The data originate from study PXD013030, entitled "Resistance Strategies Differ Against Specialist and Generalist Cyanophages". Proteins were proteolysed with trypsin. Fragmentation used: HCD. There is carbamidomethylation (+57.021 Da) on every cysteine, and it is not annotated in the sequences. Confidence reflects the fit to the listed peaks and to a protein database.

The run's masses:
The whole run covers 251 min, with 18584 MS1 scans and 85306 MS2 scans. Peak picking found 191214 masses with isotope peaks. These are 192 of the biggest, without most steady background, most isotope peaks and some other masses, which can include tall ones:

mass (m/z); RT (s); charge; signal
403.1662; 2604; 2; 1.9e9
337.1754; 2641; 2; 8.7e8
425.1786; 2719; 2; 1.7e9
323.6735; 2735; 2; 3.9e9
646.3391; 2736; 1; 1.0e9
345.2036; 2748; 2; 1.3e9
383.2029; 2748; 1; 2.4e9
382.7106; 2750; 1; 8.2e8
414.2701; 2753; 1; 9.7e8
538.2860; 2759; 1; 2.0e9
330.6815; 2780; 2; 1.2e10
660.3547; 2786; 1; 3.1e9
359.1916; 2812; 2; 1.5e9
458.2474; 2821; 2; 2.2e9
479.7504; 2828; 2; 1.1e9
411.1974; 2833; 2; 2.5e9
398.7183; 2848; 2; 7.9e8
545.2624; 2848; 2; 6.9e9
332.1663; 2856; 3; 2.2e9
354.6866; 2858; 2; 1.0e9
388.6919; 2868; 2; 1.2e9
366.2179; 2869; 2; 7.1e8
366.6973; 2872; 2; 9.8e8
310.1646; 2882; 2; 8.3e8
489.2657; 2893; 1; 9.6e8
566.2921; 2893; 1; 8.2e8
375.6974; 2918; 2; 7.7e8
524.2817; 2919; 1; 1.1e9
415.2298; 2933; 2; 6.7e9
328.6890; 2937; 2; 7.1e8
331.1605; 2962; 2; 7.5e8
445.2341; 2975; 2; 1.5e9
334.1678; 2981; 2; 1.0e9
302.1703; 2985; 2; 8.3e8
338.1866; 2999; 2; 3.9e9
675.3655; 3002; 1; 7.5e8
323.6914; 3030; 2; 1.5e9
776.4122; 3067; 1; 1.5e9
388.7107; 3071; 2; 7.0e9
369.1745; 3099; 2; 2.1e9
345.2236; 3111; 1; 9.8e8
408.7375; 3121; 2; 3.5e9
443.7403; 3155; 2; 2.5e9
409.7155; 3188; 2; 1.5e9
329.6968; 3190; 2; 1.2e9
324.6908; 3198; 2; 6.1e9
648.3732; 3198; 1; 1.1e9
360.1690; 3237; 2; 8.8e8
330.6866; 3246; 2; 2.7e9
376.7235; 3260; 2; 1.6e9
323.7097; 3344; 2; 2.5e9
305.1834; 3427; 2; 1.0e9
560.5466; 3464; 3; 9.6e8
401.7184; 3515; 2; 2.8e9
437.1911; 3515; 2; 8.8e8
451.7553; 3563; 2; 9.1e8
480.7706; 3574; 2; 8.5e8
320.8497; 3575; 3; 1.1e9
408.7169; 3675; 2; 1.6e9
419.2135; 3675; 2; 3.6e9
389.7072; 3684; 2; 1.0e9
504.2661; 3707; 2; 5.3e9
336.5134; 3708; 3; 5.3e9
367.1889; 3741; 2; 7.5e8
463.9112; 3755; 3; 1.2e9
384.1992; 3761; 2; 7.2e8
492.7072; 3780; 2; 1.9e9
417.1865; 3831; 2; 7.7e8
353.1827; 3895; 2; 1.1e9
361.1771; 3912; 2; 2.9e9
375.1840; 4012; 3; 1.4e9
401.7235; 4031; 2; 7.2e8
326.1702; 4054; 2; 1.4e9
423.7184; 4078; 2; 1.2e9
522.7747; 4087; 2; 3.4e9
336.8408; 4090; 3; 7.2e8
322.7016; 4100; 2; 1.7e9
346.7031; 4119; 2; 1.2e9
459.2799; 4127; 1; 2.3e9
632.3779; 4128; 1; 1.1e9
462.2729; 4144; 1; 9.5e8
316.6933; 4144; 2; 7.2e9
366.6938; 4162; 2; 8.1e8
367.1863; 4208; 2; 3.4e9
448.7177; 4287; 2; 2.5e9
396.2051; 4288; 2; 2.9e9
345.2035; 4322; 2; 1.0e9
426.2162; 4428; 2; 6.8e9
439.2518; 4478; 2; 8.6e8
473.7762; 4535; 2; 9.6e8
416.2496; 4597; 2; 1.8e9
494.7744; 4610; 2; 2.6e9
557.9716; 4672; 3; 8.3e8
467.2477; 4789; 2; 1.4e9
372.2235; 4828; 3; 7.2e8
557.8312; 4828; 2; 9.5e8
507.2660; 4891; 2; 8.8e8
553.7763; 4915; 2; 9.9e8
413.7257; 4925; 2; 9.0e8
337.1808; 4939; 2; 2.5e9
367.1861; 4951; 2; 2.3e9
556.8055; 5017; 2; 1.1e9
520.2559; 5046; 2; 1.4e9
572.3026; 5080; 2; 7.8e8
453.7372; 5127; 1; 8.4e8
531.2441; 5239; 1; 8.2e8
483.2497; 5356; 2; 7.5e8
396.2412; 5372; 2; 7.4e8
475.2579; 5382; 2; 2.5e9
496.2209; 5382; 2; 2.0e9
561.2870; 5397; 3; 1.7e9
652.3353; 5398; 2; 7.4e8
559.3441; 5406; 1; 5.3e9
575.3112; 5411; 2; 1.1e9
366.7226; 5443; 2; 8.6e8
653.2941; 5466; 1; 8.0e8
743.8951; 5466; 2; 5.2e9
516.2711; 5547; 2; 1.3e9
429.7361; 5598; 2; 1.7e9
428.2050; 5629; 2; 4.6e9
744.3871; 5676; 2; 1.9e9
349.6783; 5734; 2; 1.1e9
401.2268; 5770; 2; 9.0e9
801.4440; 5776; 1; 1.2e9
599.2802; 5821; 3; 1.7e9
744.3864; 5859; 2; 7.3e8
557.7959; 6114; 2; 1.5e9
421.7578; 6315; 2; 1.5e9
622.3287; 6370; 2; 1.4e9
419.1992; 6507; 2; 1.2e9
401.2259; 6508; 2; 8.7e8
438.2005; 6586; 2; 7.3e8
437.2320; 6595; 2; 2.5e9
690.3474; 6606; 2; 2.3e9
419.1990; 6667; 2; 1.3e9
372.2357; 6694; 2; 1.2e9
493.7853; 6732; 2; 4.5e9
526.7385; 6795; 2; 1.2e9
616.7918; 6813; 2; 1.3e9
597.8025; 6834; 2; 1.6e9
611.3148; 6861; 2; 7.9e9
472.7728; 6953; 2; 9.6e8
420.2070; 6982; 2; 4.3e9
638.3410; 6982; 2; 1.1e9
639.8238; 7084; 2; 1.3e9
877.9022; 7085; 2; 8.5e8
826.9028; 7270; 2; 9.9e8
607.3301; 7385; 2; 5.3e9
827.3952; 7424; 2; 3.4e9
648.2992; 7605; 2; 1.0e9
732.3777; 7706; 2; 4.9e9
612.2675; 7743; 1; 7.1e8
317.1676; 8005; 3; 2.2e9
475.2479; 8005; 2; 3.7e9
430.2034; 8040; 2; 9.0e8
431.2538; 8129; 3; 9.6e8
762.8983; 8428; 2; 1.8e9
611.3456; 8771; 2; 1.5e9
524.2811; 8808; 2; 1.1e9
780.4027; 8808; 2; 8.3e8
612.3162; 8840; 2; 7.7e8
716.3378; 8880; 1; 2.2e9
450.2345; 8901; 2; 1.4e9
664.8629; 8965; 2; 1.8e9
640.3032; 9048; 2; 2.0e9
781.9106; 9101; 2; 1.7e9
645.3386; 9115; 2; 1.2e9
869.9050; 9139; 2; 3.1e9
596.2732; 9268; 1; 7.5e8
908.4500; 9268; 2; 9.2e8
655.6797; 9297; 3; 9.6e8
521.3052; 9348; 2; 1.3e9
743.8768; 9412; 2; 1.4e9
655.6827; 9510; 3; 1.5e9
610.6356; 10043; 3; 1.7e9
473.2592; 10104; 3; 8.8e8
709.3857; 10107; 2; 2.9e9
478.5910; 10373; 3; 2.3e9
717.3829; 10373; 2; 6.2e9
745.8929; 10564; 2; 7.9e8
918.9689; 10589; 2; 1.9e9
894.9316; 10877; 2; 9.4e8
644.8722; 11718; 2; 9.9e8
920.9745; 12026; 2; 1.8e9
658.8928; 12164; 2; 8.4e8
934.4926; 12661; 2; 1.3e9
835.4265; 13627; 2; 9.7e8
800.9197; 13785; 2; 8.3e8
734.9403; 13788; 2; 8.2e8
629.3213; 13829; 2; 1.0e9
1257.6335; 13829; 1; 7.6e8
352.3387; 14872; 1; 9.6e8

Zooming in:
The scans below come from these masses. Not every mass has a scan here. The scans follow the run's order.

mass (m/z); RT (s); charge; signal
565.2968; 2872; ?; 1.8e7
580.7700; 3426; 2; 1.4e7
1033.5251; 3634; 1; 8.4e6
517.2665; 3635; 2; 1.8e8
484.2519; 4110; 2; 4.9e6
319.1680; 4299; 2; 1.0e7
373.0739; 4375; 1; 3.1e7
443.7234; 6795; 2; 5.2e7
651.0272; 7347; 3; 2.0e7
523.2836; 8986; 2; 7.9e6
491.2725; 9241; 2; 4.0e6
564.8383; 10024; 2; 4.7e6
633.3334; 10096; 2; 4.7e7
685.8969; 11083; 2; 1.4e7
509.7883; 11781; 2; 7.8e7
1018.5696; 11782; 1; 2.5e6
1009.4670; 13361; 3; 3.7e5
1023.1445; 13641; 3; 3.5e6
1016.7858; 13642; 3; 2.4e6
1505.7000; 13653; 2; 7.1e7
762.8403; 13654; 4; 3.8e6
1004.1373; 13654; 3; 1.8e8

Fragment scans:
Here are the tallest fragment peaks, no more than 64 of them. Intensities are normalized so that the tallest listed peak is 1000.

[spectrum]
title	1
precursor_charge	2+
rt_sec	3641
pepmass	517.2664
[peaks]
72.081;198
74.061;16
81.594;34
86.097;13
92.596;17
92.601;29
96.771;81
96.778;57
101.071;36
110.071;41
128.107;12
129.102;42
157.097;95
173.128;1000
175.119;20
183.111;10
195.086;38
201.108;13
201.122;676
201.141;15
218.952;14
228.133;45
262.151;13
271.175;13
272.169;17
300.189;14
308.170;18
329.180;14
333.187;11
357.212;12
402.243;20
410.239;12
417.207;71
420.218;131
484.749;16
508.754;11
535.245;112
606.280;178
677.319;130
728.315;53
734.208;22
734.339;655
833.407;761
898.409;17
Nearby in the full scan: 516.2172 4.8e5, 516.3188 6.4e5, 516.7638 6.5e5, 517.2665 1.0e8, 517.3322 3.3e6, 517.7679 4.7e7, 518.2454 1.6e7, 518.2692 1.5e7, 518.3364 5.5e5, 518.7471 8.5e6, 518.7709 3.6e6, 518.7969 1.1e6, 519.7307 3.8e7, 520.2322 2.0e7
Call: TVVGAADSASR, 99%
Fragment matches:
72.081	V immonium
74.061	a(1)
129.102	internal VG-28
157.097	internal VG
173.128	a(2)
175.119	y(1)
183.111	b(2)-18
201.122	b(2)
228.133	internal VGA
262.151	y(2)
300.189	b(3)
333.187	y(3)
357.212	b(4)
410.239	b(5)-18
417.207	y(9)^2
420.218	y(4)
508.754	prec-17^2
535.245	y(5)
606.280	y(6)
677.319	y(7)
734.339	y(8)
833.407	y(9)

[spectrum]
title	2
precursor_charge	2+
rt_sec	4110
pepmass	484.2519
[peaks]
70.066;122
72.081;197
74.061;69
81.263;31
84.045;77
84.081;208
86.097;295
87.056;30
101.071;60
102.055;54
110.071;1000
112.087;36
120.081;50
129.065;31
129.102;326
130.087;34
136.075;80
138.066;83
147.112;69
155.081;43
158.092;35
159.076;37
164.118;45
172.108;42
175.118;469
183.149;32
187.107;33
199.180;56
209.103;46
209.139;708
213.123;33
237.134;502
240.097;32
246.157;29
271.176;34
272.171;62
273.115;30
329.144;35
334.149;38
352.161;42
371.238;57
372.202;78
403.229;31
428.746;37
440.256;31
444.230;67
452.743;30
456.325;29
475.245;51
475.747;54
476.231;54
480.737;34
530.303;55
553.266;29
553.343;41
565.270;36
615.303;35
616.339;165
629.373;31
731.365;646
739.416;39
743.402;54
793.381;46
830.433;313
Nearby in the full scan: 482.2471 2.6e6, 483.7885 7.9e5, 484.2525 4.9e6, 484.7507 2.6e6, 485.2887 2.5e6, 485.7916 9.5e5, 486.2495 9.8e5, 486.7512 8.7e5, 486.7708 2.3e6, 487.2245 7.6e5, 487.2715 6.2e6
Call: HVDNVLDR, 98%
Fragment matches:
72.081	V immonium
86.097	L/I immonium
87.056	N immonium
110.071	H immonium
112.087	R-17 immonium
158.092	y(1)-17
175.118	y(1)
209.139	a(2)
237.134	b(2)
273.115	y(2)-17
329.144	internal VDN
334.149	b(3)-18
352.161	b(3)
403.229	y(3)
475.245	prec-18^2
475.747	prec-18^2 isotope
565.270	b(5)
616.339	y(5)
731.365	y(6)
793.381	b(7)
830.433	y(7)

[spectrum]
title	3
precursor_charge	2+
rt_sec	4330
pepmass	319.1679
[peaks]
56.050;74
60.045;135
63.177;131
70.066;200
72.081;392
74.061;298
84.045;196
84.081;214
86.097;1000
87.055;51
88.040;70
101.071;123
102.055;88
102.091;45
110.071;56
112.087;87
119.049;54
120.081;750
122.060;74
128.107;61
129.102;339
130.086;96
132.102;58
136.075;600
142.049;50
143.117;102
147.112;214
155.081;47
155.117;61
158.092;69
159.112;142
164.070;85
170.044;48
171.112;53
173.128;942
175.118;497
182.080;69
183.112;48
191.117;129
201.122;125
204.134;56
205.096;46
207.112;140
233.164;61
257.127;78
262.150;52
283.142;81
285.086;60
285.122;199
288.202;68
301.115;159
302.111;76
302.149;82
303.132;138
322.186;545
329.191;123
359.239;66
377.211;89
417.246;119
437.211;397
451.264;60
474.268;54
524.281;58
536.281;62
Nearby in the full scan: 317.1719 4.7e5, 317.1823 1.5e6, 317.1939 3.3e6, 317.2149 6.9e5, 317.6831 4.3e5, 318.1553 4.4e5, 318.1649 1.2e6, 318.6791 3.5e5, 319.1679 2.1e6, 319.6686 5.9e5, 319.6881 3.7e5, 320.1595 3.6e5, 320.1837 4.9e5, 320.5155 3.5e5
Call: no confident match

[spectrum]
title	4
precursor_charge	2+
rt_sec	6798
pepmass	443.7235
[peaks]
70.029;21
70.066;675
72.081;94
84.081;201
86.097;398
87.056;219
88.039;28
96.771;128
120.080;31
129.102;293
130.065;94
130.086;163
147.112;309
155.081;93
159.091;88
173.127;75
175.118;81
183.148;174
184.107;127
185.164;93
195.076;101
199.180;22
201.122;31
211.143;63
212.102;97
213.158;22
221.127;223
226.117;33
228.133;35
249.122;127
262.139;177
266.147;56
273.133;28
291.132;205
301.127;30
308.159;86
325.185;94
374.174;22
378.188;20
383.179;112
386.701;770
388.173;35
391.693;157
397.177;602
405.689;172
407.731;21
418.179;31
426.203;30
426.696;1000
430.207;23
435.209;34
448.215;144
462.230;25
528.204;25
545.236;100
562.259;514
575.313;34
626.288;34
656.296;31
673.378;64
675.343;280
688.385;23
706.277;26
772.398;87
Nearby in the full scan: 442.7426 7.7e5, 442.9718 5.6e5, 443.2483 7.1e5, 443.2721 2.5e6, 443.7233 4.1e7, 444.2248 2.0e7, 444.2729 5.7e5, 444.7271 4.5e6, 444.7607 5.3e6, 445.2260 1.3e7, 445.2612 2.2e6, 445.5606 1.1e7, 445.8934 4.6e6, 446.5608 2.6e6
Call: NPLNWDK, 99%
Fragment matches:
70.066	P immonium
84.081	K-17 immonium
86.097	L/I immonium
87.056	a(1)
88.039	D immonium
129.102	y(1)-18
130.086	y(1)-17
147.112	y(1)
159.091	W immonium
183.148	internal PL-28
184.107	a(2)
195.076	b(2)-17
211.143	internal PL
212.102	b(2)
228.133	internal LN
262.139	y(2)
273.133	internal NW-28
301.127	internal NW
308.159	b(3)-17
325.185	b(3)
378.188	y(6)-17^2
386.701	y(6)^2
430.207	y(3)-18
435.209	prec-17^2
448.215	y(3)
545.236	y(4)-17
562.259	y(4)
626.288	internal PLNWD
675.343	y(5)
772.398	y(6)

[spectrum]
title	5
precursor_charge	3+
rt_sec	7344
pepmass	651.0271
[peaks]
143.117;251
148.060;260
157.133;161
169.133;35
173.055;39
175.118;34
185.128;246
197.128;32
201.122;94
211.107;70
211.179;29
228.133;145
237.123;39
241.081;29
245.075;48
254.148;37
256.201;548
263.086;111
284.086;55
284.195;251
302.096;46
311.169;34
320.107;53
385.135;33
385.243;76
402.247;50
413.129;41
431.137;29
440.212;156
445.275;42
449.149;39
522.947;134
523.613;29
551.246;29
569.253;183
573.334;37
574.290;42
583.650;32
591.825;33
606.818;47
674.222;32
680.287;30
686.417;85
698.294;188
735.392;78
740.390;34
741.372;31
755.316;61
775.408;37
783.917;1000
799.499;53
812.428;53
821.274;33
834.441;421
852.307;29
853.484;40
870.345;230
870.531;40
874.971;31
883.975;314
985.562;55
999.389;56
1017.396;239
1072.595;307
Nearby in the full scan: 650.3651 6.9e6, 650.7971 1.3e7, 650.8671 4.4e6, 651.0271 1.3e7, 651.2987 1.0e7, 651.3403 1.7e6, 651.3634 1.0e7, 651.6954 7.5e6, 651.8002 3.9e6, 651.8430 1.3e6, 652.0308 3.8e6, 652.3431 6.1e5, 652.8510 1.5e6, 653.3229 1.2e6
Call: ALVTPGIRPQGTSVGDQVR, 90%
Fragment matches:
157.133	a(2)
173.055	internal GD
175.118	y(1)
185.128	b(2)
201.122	internal VT
228.133	internal QV
256.201	a(3)
284.195	b(3)
385.243	b(4)
402.247	y(3)
574.290	y(5)
735.392	y(14)^2
783.917	y(15)^2
834.441	y(16)^2
874.971	y(17)-18^2
883.975	y(17)^2

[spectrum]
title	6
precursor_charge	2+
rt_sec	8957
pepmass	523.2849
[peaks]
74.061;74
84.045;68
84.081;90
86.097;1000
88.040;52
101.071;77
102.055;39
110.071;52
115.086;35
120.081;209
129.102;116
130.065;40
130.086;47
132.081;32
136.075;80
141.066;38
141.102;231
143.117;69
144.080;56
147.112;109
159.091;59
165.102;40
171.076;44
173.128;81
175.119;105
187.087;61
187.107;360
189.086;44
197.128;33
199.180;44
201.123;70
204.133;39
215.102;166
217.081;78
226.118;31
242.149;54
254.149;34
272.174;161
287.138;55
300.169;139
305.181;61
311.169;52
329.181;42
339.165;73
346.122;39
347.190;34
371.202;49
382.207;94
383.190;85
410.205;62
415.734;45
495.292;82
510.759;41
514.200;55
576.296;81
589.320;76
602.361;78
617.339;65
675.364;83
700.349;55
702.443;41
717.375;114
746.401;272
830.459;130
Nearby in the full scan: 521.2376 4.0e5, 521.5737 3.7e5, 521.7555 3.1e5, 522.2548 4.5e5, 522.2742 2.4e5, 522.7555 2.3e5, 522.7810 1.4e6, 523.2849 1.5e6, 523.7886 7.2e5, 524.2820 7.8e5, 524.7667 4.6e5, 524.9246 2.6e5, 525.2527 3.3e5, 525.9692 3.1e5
Call: LWAVGDVTGK, 99%
Fragment matches:
74.061	T immonium
84.081	K-17 immonium
86.097	L/I immonium
88.040	D immonium
129.102	y(1)-18
130.086	y(1)-17
147.112	y(1)
159.091	W immonium
173.128	internal VT-28
187.107	y(2)-17
201.123	internal VT
204.133	y(2)
215.102	internal DV
272.174	a(2)
300.169	b(2)
305.181	y(3)
329.181	y(7)-18^2
576.296	y(6)
675.364	y(7)
746.401	y(8)

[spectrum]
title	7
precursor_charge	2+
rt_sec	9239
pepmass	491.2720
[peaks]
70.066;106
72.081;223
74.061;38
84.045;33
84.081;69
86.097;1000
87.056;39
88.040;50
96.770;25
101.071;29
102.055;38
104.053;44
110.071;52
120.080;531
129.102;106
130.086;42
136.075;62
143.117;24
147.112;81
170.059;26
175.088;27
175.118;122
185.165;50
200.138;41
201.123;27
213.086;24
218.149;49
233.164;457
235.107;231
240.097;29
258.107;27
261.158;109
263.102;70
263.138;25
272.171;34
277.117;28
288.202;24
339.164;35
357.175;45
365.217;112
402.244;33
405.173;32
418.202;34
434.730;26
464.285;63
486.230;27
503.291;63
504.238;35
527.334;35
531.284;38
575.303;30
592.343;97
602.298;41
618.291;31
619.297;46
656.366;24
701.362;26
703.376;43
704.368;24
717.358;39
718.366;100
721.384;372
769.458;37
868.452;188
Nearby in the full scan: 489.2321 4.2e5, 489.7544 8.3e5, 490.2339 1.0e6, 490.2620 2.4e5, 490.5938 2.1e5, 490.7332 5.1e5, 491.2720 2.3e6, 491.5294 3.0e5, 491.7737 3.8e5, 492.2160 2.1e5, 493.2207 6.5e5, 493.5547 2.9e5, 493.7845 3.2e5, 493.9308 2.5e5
Call: LFEQVFAK, 99%
Fragment matches:
72.081	V immonium
84.045	E-18 immonium
84.081	K-17 immonium
86.097	L/I immonium
101.071	Q immonium
102.055	E immonium
120.080	F immonium
129.102	y(1)-18
130.086	y(1)-17
147.112	y(1)
200.138	y(2)-18
201.123	y(2)-17
218.149	y(2)
233.164	a(2)
240.097	internal EQ-18
258.107	internal EQ
261.158	b(2)
277.117	internal FE
339.164	internal EQV-18
357.175	internal EQV
365.217	y(3)
405.173	internal FEQ
434.730	y(7)^2
464.285	y(4)
592.343	y(5)
703.376	y(6)-18
721.384	y(6)
868.452	y(7)

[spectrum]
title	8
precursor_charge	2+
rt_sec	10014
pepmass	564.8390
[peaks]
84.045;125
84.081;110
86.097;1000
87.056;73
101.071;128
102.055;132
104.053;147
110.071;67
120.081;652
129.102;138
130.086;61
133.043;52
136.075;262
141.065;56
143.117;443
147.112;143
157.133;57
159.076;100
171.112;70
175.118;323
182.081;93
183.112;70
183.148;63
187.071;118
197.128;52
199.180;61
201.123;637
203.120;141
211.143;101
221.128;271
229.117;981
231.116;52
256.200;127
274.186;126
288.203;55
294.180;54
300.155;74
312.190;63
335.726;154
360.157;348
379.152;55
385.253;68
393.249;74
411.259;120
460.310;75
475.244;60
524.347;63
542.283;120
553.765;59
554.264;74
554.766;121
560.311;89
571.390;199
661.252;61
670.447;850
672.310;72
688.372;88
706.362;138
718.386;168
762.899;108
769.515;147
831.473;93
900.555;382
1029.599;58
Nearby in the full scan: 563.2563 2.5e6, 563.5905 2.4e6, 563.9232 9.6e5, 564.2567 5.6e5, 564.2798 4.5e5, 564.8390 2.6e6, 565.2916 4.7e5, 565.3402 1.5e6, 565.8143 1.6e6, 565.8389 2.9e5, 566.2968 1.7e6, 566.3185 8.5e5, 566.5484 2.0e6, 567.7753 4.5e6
Call: VEMVPITVIK, 99%
Fragment matches:
84.045	E-18 immonium
84.081	K-17 immonium
86.097	L/I immonium
102.055	E immonium
104.053	M immonium
129.102	y(1)-18
130.086	y(1)-17
147.112	y(1)
183.148	internal PI-28
197.128	internal VP
201.123	a(2)
203.120	internal MV-28
211.143	internal PI
229.117	b(2)
231.116	internal MV
294.180	internal PIT-18
312.190	internal PIT
335.726	y(6)^2
360.157	b(3)
411.259	internal VPIT
460.310	y(4)
670.447	y(6)
769.515	y(7)
900.555	y(8)
1029.599	y(9)

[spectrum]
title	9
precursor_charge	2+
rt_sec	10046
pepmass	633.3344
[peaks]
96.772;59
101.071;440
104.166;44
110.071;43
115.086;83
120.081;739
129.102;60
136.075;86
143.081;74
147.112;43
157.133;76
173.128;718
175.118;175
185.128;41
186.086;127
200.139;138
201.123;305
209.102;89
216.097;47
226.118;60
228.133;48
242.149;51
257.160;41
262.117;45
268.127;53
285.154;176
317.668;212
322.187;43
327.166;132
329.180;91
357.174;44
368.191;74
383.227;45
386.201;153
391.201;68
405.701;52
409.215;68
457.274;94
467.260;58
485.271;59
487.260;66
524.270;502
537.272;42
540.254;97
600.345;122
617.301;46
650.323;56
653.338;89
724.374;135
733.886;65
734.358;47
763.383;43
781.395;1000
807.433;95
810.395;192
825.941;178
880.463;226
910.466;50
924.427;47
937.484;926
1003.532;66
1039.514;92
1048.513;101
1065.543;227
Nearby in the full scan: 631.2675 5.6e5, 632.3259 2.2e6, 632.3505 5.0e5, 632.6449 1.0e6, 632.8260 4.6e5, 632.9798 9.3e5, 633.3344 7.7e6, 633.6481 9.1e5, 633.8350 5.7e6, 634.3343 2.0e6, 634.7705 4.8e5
Call: unassigned

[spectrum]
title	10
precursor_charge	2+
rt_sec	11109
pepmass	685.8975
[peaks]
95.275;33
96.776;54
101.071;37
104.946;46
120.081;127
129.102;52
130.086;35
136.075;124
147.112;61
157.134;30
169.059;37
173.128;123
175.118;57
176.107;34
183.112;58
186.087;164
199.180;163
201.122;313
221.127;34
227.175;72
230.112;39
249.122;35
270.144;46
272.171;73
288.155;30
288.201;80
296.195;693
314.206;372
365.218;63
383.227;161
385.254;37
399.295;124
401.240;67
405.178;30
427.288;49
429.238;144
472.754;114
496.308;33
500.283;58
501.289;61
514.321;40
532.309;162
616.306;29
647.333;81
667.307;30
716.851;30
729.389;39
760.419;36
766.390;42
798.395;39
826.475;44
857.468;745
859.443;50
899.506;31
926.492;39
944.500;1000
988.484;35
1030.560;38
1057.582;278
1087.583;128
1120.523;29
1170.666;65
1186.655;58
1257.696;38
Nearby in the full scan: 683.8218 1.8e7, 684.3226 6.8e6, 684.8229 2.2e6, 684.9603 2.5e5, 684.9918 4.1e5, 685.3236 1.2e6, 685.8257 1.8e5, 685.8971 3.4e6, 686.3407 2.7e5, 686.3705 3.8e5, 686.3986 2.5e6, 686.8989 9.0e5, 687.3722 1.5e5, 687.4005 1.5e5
Call: not identified

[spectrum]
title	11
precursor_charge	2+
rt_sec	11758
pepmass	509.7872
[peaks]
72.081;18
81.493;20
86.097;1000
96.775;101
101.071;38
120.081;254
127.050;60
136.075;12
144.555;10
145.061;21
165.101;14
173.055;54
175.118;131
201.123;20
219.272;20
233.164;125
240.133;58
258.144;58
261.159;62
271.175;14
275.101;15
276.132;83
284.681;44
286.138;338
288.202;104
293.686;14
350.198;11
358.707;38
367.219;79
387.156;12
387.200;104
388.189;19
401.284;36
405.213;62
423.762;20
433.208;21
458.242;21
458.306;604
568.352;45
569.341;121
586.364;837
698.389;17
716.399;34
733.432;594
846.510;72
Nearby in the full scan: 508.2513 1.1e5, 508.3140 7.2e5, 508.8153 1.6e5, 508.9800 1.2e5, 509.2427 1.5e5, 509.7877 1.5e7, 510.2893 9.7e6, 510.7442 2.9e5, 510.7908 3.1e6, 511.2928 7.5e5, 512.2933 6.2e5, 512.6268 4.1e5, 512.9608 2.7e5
Call: GDLFQGLLR, 99%
Fragment matches:
86.097	L/I immonium
101.071	Q immonium
120.081	F immonium
145.061	a(2)
173.055	b(2)
175.118	y(1)
233.164	internal LF-28
258.144	a(3)
261.159	internal LF
271.175	y(2)-17
276.132	internal FQ
286.138	b(3)
288.202	y(2)
293.686	y(5)^2
358.707	y(6)-17^2
367.219	y(6)^2
401.284	y(3)
405.213	a(4)
423.762	y(7)^2
433.208	b(4)
458.306	y(4)
569.341	y(5)-17
586.364	y(5)
716.399	y(6)-17
733.432	y(6)
846.510	y(7)

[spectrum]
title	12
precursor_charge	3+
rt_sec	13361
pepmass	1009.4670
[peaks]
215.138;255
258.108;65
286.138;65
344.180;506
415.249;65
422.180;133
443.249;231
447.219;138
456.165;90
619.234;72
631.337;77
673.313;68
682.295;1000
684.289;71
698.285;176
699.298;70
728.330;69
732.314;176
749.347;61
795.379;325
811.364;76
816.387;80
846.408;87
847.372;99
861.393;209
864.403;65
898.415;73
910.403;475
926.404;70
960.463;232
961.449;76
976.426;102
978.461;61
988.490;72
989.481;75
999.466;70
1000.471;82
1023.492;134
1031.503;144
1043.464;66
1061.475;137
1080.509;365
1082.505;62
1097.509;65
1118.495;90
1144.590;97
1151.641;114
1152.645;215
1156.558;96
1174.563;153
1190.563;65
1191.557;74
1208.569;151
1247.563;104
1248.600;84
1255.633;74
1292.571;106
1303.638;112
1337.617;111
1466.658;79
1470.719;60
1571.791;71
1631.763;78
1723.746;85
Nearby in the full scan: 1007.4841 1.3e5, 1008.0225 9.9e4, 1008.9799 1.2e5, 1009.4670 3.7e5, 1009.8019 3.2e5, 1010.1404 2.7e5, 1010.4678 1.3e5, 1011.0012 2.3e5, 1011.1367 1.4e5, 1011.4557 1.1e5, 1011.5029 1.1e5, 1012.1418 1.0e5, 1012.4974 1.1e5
Call: no reliable match

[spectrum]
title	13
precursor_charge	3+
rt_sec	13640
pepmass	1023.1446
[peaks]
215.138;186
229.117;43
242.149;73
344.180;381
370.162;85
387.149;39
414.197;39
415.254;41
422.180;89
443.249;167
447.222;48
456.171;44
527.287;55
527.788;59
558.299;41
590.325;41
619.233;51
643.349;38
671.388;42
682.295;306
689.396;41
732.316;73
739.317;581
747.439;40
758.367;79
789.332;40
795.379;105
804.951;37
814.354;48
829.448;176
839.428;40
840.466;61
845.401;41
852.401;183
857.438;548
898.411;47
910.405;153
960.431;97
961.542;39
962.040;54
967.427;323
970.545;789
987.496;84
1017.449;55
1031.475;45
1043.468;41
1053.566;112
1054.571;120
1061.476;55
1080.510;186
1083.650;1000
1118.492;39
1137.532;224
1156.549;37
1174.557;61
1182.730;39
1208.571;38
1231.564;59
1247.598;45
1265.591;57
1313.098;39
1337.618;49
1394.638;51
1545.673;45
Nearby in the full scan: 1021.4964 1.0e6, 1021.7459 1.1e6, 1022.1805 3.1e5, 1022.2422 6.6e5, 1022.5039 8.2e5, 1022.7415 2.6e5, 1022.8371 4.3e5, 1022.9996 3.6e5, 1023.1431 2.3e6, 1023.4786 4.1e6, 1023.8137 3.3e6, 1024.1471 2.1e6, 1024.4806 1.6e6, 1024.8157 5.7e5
Call: none found

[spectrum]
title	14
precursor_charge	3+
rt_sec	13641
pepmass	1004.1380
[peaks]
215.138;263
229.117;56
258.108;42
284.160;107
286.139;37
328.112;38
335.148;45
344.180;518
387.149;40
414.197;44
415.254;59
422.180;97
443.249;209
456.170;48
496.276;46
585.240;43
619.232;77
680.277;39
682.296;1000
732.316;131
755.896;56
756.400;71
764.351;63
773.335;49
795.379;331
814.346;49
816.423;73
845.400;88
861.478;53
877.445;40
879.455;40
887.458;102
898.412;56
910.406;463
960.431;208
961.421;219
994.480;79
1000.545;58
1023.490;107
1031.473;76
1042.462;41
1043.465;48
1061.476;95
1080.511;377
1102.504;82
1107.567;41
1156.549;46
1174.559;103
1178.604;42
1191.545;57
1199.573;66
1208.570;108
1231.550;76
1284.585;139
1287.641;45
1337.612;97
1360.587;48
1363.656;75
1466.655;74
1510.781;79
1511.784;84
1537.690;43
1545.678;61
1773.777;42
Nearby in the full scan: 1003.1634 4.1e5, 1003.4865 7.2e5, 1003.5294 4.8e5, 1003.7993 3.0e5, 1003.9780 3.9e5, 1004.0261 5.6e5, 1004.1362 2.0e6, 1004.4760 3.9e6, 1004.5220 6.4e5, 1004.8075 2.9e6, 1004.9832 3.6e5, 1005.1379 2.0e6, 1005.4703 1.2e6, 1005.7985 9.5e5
Call: TIEVPDDQYILDAAEEQGIDLPYSCR, 99%
Fragment matches:
215.138	b(2)
229.117	internal EV
258.108	internal EQ
286.139	internal GID
328.112	internal PDD
335.148	y(2)
344.180	b(3)
387.149	internal EEQ
414.197	internal QGID
415.254	a(4)
422.180	y(3)
443.249	b(4)
456.170	internal PDDQ
585.240	y(4)
619.232	internal PDDQY
682.296	y(5)
732.316	internal PDDQYI
795.379	y(6)
898.412	b(8)
910.406	y(7)
1023.490	y(8)
1043.465	b(9)-18
1061.476	b(9)
1080.511	y(9)
1156.549	b(10)-18
1174.559	b(10)
1191.545	y(10)-17
1208.570	y(10)
1284.585	y(22)^2
1287.641	b(11)
1337.612	y(11)
1466.655	y(12)
1537.690	y(13)

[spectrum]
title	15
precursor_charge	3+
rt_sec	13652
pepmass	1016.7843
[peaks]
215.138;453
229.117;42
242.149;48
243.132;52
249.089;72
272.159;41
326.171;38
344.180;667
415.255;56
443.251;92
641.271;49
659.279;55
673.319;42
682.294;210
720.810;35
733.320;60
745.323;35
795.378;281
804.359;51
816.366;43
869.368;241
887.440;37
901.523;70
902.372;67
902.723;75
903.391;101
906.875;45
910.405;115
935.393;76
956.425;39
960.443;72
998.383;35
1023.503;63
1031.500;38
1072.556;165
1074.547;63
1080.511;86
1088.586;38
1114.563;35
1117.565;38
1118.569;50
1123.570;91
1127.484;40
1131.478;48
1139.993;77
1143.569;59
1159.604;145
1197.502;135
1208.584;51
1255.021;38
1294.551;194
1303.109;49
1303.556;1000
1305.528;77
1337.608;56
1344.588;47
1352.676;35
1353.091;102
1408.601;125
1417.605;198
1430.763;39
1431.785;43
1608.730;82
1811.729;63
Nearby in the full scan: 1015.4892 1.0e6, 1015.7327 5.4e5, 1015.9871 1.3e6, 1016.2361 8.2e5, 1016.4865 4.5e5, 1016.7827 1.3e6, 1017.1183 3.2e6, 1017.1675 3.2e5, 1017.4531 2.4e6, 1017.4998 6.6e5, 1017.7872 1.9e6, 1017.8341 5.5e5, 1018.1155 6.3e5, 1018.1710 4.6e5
Compared with scan 14, the neutral mass is about 37.94 Da heavier. Shared peaks include that scan's b(4), y(5), y(6), y(7), y(8), y(9), y(10) and y(11). Moved by the same mass, divided by the ion's charge: that scan's y(22)^2 to 1303.556.
Call: TIEVPDDQYILDAAEEQGIDLPYSCR + a calcium ion in place of two protons (+37.947 Da) (site open), 90%
Fragment matches:
215.138	b(2)
229.117	internal EV
243.132	internal IE
326.171	b(3)-18
344.180	b(3)
415.255	a(4)
443.251	b(4)
682.294	y(5)
795.378	y(6)
910.405	y(7)
1023.503	y(8)
1080.511	y(9)
1131.478	y(19)-17^2
1139.993	y(19)^2
1197.502	y(20)^2
1208.584	y(10)
1255.021	y(21)^2
1294.551	y(22)-18^2
1303.556	y(22)^2
1337.608	y(11)
1344.588	y(23)-17^2
1353.091	y(23)^2
1408.601	y(24)-18^2
1417.605	y(24)^2
1608.730	y(14)

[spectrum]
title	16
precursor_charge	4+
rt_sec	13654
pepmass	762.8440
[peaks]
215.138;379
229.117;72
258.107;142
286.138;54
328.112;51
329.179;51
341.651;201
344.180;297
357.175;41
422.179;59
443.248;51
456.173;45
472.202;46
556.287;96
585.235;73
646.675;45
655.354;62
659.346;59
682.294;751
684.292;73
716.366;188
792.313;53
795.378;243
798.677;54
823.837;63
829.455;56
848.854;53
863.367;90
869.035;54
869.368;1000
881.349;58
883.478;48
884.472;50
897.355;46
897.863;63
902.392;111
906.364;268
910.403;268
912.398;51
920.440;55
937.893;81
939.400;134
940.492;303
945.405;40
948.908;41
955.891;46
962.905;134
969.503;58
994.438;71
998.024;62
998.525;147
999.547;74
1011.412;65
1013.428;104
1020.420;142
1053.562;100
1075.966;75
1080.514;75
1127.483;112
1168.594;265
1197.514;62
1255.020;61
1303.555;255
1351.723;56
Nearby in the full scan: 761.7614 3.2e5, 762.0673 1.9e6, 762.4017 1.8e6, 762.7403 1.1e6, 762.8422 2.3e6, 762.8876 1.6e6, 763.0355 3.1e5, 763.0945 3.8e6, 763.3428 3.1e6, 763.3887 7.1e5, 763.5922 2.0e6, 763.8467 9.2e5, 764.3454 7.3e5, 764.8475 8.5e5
Compared with scan 14, the neutral mass is about 37.95 Da heavier. Shared peaks include scan 14's b(3), b(4), y(3), y(4), y(5), y(6), y(7) and y(9). Moved by the same mass, divided by the ion's charge: that scan's y(22)^2 to 1303.555.
Call: TIEVPDDQYILDAAEEQGIDLPYSCR with a potassium ion in place of a proton (+37.956 Da); the site is not settled, 90%
Fragment matches:
215.138	b(2)
258.107	internal DAA
286.138	internal GID
328.112	internal PDD
341.651	y(5)^2
344.180	b(3)
422.179	y(3)
443.248	b(4)
456.173	internal PDDQ
585.235	y(4)
682.294	y(5)
795.378	y(6)
823.837	y(14)^2
881.349	y(15)^2
910.403	y(7)
937.893	y(16)^2
994.438	y(17)^2
1075.966	y(18)^2
1080.514	y(9)
1197.514	y(20)^2
1255.020	y(21)^2
1303.555	y(22)^2

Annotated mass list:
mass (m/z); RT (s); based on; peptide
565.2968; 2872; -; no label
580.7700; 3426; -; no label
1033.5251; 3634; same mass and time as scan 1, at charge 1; TVVGAADSASR
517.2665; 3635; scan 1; TVVGAADSASR
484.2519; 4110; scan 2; HVDNVLDR
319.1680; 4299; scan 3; no label
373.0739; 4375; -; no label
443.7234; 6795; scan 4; NPLNWDK
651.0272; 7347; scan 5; ALVTPGIRPQGTSVGDQVR
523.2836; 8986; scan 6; LWAVGDVTGK
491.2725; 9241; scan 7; LFEQVFAK
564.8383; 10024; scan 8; VEMVPITVIK
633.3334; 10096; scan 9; no label
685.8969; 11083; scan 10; no label
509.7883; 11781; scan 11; GDLFQGLLR
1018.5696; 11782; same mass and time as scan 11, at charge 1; GDLFQGLLR
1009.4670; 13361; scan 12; no label
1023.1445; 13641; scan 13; no label
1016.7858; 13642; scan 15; TIEVPDDQYILDAAEEQGIDLPYSCR, carrying a calcium ion in place of two protons (+37.947 Da) at an undetermined site
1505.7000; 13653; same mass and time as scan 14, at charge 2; TIEVPDDQYILDAAEEQGIDLPYSCR
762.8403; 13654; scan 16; TIEVPDDQYILDAAEEQGIDLPYSCR with a potassium ion in place of a proton (+37.956 Da); the site is not settled
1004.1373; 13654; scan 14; TIEVPDDQYILDAAEEQGIDLPYSCR